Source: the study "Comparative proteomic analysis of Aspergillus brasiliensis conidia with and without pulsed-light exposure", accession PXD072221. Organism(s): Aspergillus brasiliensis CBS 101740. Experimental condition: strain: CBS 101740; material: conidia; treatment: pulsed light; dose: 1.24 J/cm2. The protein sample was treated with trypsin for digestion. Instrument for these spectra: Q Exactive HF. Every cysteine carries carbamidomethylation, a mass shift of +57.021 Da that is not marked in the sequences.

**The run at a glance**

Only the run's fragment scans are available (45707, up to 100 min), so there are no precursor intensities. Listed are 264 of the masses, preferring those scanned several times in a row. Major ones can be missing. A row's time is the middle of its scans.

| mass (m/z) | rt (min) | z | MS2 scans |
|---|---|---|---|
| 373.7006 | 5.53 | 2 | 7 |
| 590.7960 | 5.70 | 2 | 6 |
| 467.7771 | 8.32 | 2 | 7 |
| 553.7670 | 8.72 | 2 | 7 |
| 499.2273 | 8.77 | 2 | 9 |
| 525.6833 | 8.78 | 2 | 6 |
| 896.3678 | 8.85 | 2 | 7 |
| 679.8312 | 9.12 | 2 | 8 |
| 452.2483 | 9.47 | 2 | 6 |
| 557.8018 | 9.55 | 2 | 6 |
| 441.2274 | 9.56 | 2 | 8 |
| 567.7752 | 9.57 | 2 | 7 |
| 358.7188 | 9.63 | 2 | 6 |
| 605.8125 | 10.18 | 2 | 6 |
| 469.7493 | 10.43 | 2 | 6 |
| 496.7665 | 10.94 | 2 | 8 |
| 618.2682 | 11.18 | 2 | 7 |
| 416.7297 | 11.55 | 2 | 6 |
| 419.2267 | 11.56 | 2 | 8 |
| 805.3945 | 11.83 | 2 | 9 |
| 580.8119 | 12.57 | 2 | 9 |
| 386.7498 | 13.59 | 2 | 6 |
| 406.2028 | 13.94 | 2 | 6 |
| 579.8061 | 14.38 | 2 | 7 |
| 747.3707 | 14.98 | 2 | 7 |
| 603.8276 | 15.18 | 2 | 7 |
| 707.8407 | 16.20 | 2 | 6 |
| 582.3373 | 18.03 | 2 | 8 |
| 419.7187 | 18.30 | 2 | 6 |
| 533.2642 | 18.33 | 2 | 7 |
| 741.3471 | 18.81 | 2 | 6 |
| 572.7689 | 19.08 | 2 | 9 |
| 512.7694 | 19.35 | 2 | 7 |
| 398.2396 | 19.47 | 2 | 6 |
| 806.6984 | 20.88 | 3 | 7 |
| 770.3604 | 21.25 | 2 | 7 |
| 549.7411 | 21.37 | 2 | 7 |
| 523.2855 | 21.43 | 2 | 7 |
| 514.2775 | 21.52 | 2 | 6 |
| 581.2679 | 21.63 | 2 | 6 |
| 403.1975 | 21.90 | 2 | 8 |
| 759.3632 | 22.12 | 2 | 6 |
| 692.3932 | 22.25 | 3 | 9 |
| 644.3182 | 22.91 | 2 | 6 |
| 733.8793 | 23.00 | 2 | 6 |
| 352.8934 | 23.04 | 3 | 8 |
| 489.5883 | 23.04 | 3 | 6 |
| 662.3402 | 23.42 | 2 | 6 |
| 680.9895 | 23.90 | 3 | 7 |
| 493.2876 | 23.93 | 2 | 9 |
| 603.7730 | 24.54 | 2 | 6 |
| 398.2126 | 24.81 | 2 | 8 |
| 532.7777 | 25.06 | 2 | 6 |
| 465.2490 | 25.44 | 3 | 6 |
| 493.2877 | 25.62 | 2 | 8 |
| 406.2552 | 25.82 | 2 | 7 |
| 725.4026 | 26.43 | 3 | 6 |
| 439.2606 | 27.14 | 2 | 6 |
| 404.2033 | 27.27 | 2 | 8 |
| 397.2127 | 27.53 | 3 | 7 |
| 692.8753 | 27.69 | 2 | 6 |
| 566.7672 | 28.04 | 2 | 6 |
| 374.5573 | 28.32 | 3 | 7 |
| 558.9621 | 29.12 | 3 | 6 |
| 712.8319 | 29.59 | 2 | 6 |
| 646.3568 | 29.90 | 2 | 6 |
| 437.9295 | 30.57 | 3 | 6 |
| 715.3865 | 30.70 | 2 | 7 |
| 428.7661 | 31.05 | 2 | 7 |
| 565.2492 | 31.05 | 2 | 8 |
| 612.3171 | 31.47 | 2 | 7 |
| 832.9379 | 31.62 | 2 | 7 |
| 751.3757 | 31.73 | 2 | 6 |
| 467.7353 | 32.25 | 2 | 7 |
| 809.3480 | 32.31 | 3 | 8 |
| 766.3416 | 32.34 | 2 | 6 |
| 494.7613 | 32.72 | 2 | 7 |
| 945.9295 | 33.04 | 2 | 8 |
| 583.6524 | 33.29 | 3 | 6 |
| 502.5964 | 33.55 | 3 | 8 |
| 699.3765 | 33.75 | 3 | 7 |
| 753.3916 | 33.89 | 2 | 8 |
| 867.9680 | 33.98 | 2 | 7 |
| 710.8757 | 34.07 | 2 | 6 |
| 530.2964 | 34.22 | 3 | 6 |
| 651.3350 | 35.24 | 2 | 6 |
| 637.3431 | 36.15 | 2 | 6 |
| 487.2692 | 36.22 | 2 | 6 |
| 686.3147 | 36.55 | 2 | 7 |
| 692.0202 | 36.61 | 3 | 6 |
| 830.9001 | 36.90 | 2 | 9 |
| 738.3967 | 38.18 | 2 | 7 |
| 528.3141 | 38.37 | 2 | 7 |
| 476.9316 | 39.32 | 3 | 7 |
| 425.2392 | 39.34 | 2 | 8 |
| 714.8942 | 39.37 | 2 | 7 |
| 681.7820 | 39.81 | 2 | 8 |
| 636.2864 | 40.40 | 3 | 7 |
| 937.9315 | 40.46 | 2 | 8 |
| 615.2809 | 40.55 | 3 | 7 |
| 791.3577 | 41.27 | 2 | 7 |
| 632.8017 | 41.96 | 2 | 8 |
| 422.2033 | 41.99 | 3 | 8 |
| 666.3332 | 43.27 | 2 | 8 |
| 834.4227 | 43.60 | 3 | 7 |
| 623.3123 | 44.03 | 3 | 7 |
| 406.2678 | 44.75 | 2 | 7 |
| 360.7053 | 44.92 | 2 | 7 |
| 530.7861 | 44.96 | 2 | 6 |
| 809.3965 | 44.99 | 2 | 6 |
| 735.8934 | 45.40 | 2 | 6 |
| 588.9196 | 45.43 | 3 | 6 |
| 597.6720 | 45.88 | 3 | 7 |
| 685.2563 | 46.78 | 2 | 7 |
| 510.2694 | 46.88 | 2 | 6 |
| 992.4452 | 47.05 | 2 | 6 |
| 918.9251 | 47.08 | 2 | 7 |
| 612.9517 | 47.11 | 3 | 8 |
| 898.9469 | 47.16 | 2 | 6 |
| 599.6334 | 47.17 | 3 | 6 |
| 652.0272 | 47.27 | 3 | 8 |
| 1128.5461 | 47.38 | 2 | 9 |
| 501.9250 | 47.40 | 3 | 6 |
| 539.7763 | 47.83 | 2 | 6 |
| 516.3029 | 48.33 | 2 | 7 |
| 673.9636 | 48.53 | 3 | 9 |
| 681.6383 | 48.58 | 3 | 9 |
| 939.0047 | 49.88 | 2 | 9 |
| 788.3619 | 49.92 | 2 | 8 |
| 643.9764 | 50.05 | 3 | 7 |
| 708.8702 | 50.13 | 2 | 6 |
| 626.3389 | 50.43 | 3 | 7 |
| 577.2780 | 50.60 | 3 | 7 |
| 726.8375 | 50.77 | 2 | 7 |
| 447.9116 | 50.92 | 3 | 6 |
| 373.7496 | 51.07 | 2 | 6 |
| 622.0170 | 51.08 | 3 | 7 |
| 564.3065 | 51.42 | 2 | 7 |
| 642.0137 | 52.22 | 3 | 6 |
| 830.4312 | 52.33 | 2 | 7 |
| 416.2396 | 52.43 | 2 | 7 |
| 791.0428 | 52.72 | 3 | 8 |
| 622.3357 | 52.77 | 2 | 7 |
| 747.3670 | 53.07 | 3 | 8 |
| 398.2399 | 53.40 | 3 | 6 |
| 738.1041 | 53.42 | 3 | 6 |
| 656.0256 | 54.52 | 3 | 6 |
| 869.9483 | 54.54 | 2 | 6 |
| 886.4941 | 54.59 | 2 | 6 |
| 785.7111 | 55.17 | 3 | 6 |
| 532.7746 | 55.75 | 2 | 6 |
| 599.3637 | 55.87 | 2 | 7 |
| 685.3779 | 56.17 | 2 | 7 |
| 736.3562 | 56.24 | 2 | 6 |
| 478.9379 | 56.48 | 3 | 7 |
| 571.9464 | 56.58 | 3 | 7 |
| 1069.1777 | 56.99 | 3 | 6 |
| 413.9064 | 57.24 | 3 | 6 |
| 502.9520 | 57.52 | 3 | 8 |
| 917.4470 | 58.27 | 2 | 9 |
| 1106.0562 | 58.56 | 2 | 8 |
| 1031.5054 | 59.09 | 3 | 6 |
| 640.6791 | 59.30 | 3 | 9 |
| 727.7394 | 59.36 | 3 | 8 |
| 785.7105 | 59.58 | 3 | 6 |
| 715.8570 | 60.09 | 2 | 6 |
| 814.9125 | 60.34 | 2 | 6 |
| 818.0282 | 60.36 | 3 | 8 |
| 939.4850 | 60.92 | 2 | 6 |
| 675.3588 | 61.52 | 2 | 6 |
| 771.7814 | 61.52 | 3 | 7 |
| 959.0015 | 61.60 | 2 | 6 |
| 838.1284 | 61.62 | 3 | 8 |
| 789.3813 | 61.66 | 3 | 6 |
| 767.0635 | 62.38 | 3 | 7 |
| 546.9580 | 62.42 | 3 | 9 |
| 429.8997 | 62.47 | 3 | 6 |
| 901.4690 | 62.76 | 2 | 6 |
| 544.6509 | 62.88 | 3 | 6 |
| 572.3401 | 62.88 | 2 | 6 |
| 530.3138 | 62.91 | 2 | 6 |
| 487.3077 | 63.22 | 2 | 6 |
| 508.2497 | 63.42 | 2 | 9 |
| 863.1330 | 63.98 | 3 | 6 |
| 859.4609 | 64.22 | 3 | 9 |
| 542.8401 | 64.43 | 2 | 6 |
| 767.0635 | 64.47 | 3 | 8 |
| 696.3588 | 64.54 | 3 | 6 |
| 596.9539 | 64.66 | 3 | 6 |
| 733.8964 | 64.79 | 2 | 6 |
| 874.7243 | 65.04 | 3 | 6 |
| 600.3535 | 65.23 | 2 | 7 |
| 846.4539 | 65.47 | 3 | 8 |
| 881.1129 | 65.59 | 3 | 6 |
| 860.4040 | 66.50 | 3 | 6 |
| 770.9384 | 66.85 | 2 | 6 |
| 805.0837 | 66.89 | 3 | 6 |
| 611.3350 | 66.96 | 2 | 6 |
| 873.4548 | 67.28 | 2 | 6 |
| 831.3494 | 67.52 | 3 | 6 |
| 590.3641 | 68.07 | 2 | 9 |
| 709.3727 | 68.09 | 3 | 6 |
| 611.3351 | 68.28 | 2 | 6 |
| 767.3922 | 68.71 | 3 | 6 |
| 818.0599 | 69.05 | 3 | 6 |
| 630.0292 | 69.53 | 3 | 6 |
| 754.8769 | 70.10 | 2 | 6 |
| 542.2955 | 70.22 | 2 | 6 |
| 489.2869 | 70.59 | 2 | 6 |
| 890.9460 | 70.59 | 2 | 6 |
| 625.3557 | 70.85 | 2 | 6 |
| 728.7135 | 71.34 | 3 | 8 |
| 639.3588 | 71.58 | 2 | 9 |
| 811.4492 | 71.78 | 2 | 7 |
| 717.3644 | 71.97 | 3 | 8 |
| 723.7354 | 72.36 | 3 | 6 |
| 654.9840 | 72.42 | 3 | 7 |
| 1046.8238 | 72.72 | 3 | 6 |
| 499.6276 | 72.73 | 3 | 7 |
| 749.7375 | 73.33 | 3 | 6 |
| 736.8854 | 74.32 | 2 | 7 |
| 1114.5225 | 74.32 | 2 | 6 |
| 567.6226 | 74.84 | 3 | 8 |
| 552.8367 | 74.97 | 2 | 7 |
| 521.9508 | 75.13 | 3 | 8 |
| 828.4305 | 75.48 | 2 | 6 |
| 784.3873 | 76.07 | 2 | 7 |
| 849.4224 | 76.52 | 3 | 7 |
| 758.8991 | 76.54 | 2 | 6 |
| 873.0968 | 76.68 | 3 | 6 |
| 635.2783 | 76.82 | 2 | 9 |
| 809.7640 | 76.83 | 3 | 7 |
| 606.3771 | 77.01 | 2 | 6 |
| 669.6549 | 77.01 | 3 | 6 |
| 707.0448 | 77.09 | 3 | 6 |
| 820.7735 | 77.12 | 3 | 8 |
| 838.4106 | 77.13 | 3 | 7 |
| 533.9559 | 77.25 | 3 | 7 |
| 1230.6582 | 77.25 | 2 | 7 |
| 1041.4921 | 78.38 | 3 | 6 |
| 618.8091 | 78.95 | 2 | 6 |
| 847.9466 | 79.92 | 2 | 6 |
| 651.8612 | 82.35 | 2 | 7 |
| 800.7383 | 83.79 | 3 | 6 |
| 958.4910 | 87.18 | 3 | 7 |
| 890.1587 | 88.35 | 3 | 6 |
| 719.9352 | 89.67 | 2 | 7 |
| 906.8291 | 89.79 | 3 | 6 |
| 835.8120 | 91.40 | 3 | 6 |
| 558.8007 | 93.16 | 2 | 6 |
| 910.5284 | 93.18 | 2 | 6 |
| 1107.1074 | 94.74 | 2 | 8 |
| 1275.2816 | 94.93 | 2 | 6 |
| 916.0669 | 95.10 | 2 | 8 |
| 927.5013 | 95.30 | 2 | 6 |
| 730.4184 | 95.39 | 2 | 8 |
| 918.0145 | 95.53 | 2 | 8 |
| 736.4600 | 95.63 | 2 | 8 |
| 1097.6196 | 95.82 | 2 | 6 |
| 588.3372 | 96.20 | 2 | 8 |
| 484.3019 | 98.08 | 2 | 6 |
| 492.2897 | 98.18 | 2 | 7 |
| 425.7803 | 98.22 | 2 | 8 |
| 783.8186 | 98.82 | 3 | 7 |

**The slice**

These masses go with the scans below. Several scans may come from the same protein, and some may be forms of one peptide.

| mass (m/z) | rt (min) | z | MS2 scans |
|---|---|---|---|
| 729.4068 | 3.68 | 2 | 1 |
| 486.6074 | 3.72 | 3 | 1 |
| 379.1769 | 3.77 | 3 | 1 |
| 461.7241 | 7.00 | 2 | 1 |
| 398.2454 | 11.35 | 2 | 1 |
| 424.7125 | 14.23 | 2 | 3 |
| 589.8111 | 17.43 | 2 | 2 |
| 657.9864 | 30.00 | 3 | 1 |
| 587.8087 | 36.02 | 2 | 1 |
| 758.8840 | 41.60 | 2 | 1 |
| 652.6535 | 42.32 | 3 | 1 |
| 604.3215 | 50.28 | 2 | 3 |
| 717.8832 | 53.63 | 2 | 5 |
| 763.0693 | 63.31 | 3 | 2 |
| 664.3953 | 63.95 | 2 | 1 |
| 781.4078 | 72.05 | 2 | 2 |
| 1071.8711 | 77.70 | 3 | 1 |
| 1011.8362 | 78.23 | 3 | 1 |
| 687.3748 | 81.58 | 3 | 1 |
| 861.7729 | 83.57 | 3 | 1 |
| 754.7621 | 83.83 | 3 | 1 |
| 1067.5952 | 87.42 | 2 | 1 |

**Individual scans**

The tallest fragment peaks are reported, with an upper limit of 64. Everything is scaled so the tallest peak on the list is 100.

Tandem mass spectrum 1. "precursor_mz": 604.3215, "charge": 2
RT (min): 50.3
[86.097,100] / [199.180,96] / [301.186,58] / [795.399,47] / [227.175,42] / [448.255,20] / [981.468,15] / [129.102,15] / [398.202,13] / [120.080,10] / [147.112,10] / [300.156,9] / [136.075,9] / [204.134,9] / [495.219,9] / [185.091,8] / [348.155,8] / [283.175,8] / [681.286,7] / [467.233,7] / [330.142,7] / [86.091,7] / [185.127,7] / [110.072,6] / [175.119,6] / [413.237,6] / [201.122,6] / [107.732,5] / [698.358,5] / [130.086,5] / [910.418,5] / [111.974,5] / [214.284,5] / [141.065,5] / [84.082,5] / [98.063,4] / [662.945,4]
Sequence: ILADPSYFPGK
Confidence in the match: near certain, 99%
Peak assignments:
84.082	Imm-K-NH3
86.097	Imm-L/I
120.080	Imm-F
129.102	y1-H2O
130.086	y1-NH3
136.075	Imm-Y
147.112	y1
185.091	internal PS
185.127	internal LA
199.180	a2
204.134	y2
227.175	b2
283.175	y3-H2O
300.156	internal LAD
301.186	y3
330.142	internal PSY-H2O
348.155	internal PSY
398.202	y7++
413.237	b4
448.255	y4
495.219	internal PSYF
698.358	y6
795.399	y7
910.418	y8
981.468	y9

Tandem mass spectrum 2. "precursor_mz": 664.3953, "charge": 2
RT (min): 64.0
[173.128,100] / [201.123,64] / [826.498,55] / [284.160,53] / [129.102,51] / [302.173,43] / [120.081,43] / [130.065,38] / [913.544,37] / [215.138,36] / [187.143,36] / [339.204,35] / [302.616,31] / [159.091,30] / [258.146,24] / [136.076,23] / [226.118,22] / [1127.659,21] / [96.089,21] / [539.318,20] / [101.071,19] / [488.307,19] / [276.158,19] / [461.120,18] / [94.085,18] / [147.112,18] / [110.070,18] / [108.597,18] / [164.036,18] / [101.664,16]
Sequence: SLTLSPQILVEK
Confidence in the match: near certain, 99%
Peak assignments:
101.071	Imm-Q
129.102	y1-H2O
147.112	y1
173.128	a2
187.143	internal LT-CO
201.123	b2
215.138	internal LT
226.118	internal PQ
258.146	y2-H2O
276.158	y2
284.160	b3-H2O
302.173	b3
339.204	internal PQI
488.307	y4
826.498	y7
913.544	y8
1127.659	y10

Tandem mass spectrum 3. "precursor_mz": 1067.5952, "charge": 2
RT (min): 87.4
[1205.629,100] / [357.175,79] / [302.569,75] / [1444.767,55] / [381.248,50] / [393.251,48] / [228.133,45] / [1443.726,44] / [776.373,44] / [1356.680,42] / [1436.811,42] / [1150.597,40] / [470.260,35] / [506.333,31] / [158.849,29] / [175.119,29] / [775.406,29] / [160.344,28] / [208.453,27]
Sequence: LNELLDSLEFNQVIIFVK
Confidence in the match: very likely, 90%
Peak assignments:
228.133	b2
357.175	b3
393.251	y3
470.260	b4
506.333	y4
1436.811	y12

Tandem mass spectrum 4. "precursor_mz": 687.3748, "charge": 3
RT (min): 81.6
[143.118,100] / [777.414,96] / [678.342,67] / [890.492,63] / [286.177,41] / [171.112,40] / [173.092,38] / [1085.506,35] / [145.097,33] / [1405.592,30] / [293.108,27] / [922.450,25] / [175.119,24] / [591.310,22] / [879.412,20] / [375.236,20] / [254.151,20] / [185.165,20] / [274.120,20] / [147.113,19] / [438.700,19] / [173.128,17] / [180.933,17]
Sequence: LLMANGELTNILVSTDVTR
Confidence in the match: very likely, 90%
Peak assignments:
175.119	y1
375.236	y3
591.310	y5
678.342	y6
777.414	y7
890.492	y8

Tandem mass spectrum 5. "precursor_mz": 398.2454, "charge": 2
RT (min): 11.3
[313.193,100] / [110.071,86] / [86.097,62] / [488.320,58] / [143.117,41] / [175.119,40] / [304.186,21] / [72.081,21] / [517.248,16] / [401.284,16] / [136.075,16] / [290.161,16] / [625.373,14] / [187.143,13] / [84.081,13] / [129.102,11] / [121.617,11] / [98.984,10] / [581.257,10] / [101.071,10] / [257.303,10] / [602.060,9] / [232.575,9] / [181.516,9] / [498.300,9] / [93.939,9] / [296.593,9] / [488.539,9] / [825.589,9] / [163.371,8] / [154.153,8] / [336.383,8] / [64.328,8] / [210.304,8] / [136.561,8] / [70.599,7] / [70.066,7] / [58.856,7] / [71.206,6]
Sequence: AVHSILR
Confidence in the match: likely, 65%
Peak assignments:
72.081	Imm-V
86.097	Imm-L/I
110.071	Imm-H
143.117	a2
175.119	y1
290.161	b3-H2O
304.186	y5-H2O++
313.193	y5++
401.284	y3
488.320	y4
625.373	y5

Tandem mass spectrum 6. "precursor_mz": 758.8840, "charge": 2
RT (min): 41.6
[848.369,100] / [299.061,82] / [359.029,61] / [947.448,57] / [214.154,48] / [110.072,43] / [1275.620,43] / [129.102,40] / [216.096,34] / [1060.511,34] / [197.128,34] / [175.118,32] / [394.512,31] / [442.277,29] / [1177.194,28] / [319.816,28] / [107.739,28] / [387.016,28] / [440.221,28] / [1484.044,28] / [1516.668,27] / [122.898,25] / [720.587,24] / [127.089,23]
Sequence: QISQLVGASEDDVR
Confidence in the match: very likely, 90%
Peak assignments:
175.118	y1
214.154	a2
216.096	internal GAS
440.221	b4-NH3
848.369	y8
947.448	y9
1060.511	y10
1275.620	y12

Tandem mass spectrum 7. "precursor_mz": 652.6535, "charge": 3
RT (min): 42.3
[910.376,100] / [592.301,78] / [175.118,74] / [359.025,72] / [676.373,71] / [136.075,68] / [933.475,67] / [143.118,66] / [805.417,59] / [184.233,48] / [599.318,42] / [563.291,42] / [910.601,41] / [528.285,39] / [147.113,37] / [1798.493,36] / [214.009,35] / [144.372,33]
Sequence: AVTEHDDAALQELMEKR
Confidence in the match: very likely, 90%
Peak assignments:
143.118	a2
175.118	y1
563.291	y4
676.373	y5
805.417	y6
910.376	b9
933.475	y7

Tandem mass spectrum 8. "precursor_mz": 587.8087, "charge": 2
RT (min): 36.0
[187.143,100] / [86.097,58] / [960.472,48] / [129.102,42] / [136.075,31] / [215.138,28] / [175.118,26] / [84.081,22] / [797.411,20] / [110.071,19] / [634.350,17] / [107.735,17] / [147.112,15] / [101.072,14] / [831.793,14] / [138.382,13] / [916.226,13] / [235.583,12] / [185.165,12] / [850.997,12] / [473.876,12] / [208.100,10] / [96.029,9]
Sequence: TIYYTSSLAR
Confidence in the match: very likely, 90%
Peak assignments:
86.097	Imm-L/I
136.075	Imm-Y
175.118	y1
187.143	a2
215.138	b2
634.350	y6
797.411	y7
960.472	y8

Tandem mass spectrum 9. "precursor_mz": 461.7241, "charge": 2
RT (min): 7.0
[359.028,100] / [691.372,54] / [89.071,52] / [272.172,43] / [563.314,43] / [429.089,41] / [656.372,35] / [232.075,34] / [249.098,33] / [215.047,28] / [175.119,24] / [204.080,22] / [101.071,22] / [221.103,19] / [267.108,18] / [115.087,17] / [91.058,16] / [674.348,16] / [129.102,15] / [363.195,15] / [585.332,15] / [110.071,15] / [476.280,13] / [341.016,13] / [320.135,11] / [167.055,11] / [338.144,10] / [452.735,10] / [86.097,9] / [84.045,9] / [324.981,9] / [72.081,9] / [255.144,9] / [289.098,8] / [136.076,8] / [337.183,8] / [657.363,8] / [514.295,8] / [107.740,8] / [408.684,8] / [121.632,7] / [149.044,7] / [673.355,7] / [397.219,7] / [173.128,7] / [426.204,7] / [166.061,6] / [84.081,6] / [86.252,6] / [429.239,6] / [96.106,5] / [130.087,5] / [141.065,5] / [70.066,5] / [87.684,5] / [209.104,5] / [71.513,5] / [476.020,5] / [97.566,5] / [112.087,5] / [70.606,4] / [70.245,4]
Sequence: ACQSLTSR
Confidence in the match: near certain, 99%
Peak assignments:
84.045	Imm-Q-NH3
86.097	Imm-L/I
101.071	Imm-Q
112.087	Imm-R-NH3
175.119	y1
204.080	a2
232.075	b2
337.183	y6-H2O++
363.195	y3
426.204	y7++
476.280	y4
563.314	y5
673.355	y6-H2O
674.348	y6-NH3
691.372	y6
Probably co-isolated: EHAALEPR [z=2] - b2 267.108, y2 272.172, b3 338.144, y4 514.295, y5 585.332, y6 656.372

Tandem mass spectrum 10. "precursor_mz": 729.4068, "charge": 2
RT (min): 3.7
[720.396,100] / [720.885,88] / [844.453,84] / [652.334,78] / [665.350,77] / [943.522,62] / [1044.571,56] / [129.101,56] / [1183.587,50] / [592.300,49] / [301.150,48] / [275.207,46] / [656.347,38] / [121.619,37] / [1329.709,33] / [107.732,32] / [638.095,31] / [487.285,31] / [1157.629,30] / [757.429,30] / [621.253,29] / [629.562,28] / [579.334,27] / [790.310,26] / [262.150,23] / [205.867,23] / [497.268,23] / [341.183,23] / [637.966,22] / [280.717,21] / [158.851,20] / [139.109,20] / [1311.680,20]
Sequence: KGDLTVSGGRPDKK
Confidence in the match: near certain, 99%
Peak assignments:
129.101	y1-H2O
275.207	y2
301.150	b3
487.285	y4
497.268	b5-H2O
579.334	y11++
592.300	b12++
656.347	b13++
665.350	y13++
720.396	p-H2O++
720.885	p-NH3++
757.429	y7
844.453	y8
943.522	y9
1044.571	y10
1183.587	b12
1311.680	b13
1329.709	y13

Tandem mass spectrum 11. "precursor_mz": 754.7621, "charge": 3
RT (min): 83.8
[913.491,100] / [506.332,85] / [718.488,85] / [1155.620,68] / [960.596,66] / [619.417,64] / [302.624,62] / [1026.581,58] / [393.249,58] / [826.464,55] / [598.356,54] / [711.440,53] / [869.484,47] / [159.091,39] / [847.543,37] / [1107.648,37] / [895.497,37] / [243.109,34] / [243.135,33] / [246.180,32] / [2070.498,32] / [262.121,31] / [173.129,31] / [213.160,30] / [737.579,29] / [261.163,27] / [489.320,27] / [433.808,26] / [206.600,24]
Against scan 3, the neutral mass is about 128.09 Da heavier. Recurring here: scan 3's y3 and y4. Shifted by that mass: scan 3's b4 to 598.356 (b5 here).
Sequence: KLNELLDSLEFNQVIIFVK
Confidence in the match: near certain, 99%
Peak assignments:
213.160	internal VI
243.109	internal NQ
243.135	internal EL
246.180	y2
262.121	internal FN
393.249	y3
506.332	y4
598.356	b5
619.417	y5
711.440	b6
718.488	y6
826.464	b7
895.497	b8-H2O
913.491	b8
960.596	y8
1026.581	b9
1107.648	y9
1155.620	b10

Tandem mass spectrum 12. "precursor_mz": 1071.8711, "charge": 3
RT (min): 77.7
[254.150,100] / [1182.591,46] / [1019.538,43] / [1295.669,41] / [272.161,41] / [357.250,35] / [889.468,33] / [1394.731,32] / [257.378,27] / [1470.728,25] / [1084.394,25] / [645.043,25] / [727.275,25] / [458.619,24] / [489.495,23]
Sequence: LSAIYGGTYM[+15.9949]LNTSVDDVLYDESGKVSGIK picked at isotope +2
Confidence in the match: toss-up, 60%
Peak assignments:
254.150	b3-H2O
272.161	b3
1019.538	y10
1182.591	y11
1295.669	y12
1394.731	y13
1470.728	y27++

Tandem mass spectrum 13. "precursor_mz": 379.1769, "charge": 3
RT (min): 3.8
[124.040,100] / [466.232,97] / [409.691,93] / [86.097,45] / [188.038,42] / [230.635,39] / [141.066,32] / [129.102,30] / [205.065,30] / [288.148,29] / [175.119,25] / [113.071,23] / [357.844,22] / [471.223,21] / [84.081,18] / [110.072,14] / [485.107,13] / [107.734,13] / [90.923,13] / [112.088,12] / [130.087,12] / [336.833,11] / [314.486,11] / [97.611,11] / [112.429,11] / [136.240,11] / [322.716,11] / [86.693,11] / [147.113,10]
Sequence: GM[+15.9949]LGGEDRER
Confidence in the match: near certain, 99%
Peak assignments:
86.097	Imm-L/I
112.088	Imm-R-NH3
141.066	b2-CH4SO
175.119	y1
205.065	b2
230.635	y3++
288.148	y4++
357.844	p-CH4SO+++
409.691	y7++
466.232	y8++

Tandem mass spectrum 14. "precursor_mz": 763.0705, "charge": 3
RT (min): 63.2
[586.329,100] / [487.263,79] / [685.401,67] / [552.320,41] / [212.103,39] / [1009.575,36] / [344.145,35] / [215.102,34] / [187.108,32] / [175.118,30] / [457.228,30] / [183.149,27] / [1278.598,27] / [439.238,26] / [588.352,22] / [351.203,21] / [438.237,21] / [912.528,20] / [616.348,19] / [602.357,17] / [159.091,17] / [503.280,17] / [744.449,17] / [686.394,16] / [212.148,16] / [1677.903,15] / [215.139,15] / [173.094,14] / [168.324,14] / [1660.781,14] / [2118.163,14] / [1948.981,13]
Sequence: DVELLSNKESYPNIVVGTPGR
Confidence in the match: very likely, 90%
Peak assignments:
175.118	y1
187.108	a2
212.103	internal PN
215.102	b2
344.145	b3
457.228	b4
487.263	y5
586.329	y6
685.401	y7
912.528	y9
1009.575	y10

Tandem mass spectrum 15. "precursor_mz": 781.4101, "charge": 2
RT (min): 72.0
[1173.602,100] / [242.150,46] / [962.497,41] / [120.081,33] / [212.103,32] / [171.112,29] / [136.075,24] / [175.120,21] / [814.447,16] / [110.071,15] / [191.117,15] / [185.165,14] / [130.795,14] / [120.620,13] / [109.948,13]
Sequence: AVAFPNPNAIFSASR
Confidence in the match: very likely, 90%
Peak assignments:
120.081	Imm-F
171.112	b2
175.120	y1
212.103	internal PN
242.150	b3
962.497	y9
1173.602	y11

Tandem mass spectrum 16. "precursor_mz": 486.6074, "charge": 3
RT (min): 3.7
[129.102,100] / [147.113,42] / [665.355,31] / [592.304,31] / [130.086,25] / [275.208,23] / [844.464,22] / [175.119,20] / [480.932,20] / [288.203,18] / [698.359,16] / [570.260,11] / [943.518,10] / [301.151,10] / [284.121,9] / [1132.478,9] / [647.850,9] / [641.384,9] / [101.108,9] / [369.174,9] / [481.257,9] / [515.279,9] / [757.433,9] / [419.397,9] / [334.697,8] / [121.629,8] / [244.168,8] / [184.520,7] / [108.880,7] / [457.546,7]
The same neutral mass as scan 10, at another charge and at about the same time. Shared peaks include that scan's b3, b12++, y2, y7, y8, y9 and y13++.
Sequence: KGDLTVSGGRPDKK
Confidence in the match: near certain, 99%
Peak assignments:
101.108	a1
129.102	y1-H2O
130.086	y1-NH3
147.113	y1
275.208	y2
284.121	b3-NH3
301.151	b3
480.932	p-NH3+++
515.279	b5
592.304	b12++
647.850	b13-NH3++
665.355	y13++
757.433	y7
844.464	y8
943.518	y9

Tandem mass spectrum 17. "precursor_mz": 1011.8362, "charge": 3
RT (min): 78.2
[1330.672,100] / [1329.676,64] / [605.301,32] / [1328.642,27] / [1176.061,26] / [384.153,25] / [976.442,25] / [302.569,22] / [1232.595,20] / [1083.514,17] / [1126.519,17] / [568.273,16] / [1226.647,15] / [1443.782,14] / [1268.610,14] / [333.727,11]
Sequence: GYYIAIVSTIAESDANHHLELEPGFER picked at isotope +2
Confidence in the match: toss-up, 60%
Peak assignments:
384.153	b3
568.273	b5
605.301	y5
1126.519	y20++
1176.061	y21++
1232.595	y22++

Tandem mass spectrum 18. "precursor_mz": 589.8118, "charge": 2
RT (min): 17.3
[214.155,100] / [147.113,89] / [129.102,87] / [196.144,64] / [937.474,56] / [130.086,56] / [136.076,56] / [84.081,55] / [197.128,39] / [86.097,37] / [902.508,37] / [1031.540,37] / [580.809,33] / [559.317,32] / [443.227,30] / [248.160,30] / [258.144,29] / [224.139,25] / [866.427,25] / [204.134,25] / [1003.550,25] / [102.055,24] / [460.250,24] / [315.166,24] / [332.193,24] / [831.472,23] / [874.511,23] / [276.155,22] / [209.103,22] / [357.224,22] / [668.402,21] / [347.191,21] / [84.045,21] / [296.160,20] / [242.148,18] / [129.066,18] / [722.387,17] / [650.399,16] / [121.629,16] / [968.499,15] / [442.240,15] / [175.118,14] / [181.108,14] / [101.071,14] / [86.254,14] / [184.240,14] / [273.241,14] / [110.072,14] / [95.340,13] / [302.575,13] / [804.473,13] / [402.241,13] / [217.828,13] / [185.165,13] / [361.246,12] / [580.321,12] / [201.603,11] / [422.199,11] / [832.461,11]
Sequence: QIAGSYVQQGK
Confidence in the match: near certain, 99%
Peak assignments:
84.045	Imm-Q-NH3
84.081	Imm-K-NH3
86.097	Imm-L/I
101.071	a1
129.066	internal AG
129.102	y1-H2O
130.086	y1-NH3
136.076	Imm-Y
147.113	y1
204.134	y2
214.155	a2
224.139	b2-H2O
242.148	b2
296.160	b3-NH3
315.166	y3-NH3
332.193	y3
442.240	y4-H2O
443.227	y4-NH3
460.250	y4
559.317	y5
580.809	p-H2O++
722.387	y6
866.427	y8
937.474	y9
Probably co-isolated: LSRPLTYAEK [z=2] - y2 276.155, y3 347.191, b3 357.224, b7 831.472, b8 902.508

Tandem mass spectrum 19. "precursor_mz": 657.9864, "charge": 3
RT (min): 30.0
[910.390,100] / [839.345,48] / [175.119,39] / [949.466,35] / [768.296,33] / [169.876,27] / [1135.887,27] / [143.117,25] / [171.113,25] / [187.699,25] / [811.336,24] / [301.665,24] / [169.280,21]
Against scan 7, the neutral mass is about 16.00 Da heavier. Recurring here: that scan's b9 and y1. Shifted by that mass: that scan's y7 to 949.466.
Sequence: AVTEHDDAALQELM[+15.9949]EKR
Confidence in the match: very likely, 90%
Peak assignments:
143.117	a2
171.113	b2
175.119	y1
839.345	b8
910.390	b9
949.466	y7

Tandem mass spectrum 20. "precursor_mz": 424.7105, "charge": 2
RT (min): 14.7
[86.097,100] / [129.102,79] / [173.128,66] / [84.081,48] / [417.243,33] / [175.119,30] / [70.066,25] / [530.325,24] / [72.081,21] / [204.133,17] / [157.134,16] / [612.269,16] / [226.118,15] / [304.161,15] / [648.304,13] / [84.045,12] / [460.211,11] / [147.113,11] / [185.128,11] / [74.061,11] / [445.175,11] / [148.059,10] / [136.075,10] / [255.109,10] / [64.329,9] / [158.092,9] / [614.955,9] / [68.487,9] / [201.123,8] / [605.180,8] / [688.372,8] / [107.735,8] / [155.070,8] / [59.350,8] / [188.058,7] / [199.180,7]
Sequence: unassigned

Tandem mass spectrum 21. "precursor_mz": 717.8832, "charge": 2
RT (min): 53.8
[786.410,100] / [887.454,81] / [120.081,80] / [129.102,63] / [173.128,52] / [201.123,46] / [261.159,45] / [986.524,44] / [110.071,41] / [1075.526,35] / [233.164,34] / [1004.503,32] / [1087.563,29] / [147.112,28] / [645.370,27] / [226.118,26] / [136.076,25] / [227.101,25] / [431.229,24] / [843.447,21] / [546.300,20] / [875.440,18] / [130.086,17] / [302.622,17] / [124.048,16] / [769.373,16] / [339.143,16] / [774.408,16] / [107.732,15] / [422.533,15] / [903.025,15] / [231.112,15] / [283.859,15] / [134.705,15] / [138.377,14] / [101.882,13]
Sequence: FLVAETEVGNISR
Confidence in the match: near certain, 98%
Peak assignments:
120.081	Imm-F
233.164	a2
261.159	b2
546.300	y5
645.370	y6
774.408	y7
1004.503	y9
1075.526	y10

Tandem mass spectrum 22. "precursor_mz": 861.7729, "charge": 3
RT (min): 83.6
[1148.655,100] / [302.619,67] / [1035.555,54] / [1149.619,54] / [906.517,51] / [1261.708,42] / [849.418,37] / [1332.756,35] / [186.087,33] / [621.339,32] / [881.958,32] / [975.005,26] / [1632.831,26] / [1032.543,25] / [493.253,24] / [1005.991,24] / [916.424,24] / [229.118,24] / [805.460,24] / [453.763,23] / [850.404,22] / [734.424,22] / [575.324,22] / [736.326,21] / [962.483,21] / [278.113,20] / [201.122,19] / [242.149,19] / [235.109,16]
Sequence: no peptide assigned

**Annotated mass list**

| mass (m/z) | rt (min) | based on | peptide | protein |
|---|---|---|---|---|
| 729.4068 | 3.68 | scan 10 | KGDLTVSGGRPDKK | ATP-dependent RNA helicase SUB2 (A0A1L9UE91) |
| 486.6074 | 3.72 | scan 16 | KGDLTVSGGRPDKK | ATP-dependent RNA helicase SUB2 (A0A1L9UE91) |
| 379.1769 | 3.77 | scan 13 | GM[+15.9949]LGGEDRER | Plectin/eS10 N-terminal domain-containing protein (A0A1L9UNZ4) |
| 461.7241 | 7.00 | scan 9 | ACQSLTSR | Plectin/eS10 N-terminal domain-containing protein (A0A1L9UNZ4) |
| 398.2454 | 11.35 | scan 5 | AVHSILR (uncertain) | Eukaryotic translation initiation factor 2 subunit alpha (A0A1L9UW80), if the peptide is right |
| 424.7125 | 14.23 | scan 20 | not assigned | - |
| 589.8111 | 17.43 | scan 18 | QIAGSYVQQGK | Rab GDP dissociation inhibitor (A0A1L9UXN8) |
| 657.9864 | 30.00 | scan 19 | AVTEHDDAALQELM[+15.9949]EKR | Eukaryotic translation initiation factor 2 subunit alpha (A0A1L9UW80) |
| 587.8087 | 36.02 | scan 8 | TIYYTSSLAR | SAM-dependent MTase RsmB/NOP-type domain-containing protein (A0A1L9URL2) |
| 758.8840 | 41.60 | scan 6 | QISQLVGASEDDVR | Carbamoyl phosphate synthase arginine-specific large chain, mitochondrial (A0A1L9UJQ2) |
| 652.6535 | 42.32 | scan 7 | AVTEHDDAALQELMEKR | Eukaryotic translation initiation factor 2 subunit alpha (A0A1L9UW80) |
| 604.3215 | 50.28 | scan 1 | ILADPSYFPGK | Rab GDP dissociation inhibitor (A0A1L9UXN8) |
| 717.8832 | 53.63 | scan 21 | FLVAETEVGNISR | SAM-dependent MTase RsmB/NOP-type domain-containing protein (A0A1L9URL2) |
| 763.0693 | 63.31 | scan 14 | DVELLSNKESYPNIVVGTPGR | ATP-dependent RNA helicase SUB2 (A0A1L9UE91) |
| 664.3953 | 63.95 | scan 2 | SLTLSPQILVEK | Carbamoyl phosphate synthase arginine-specific large chain, mitochondrial (A0A1L9UJQ2) |
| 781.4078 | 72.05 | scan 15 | AVAFPNPNAIFSASR | PUL domain-containing protein (A0A1L9U8E3) |
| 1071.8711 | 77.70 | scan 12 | LSAIYGGTYM[+15.9949]LNTSVDDVLYDESGKVSGIK picked at isotope +2 (uncertain) | Rab GDP dissociation inhibitor (A0A1L9UXN8), if the peptide is right |
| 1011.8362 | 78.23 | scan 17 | GYYIAIVSTIAESDANHHLELEPGFER picked at isotope +2 (uncertain) | Rab GDP dissociation inhibitor (A0A1L9UXN8), if the peptide is right |
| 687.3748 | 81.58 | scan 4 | LLMANGELTNILVSTDVTR | Rab GDP dissociation inhibitor (A0A1L9UXN8) |
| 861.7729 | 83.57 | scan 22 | not assigned | - |
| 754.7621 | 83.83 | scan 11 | KLNELLDSLEFNQVIIFVK | ATP-dependent RNA helicase SUB2 (A0A1L9UE91) |
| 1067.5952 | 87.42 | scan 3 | LNELLDSLEFNQVIIFVK | ATP-dependent RNA helicase SUB2 (A0A1L9UE91) |

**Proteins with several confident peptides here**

- Scans 1, 4 and 18: 3 peptides of Rab GDP dissociation inhibitor (ASPBRDRAFT_115553, A0A1L9UXN8). These scans cover residues 85-103, 109-119 and 303-313 of its 468 residues. Scans 12 and 17 may belong here too.
- Scans 2 and 6: 2 peptides of Carbamoyl phosphate synthase arginine-specific large chain, mitochondrial (ASPBRDRAFT_126460, A0A1L9UJQ2). These scans cover residues 286-297 and 583-596 of its 1172 residues.
- Scans 3, 10, 11, 14 and 16: 4 peptides of ATP-dependent RNA helicase SUB2 (ASPBRDRAFT_129965, A0A1L9UE91). These scans cover residues 35-48, 169-189 and 291-309 of its 440 residues.
- Scans 8 and 21: 2 peptides of SAM-dependent MTase RsmB/NOP-type domain-containing protein (ASPBRDRAFT_120071, A0A1L9URL2). These scans cover residues 127-139 and 645-654 of its 875 residues.
- Scans 9 and 13: 2 peptides of Plectin/eS10 N-terminal domain-containing protein (ASPBRDRAFT_205502, A0A1L9UNZ4). These scans cover residues 64-71 and 122-131 of its 173 residues.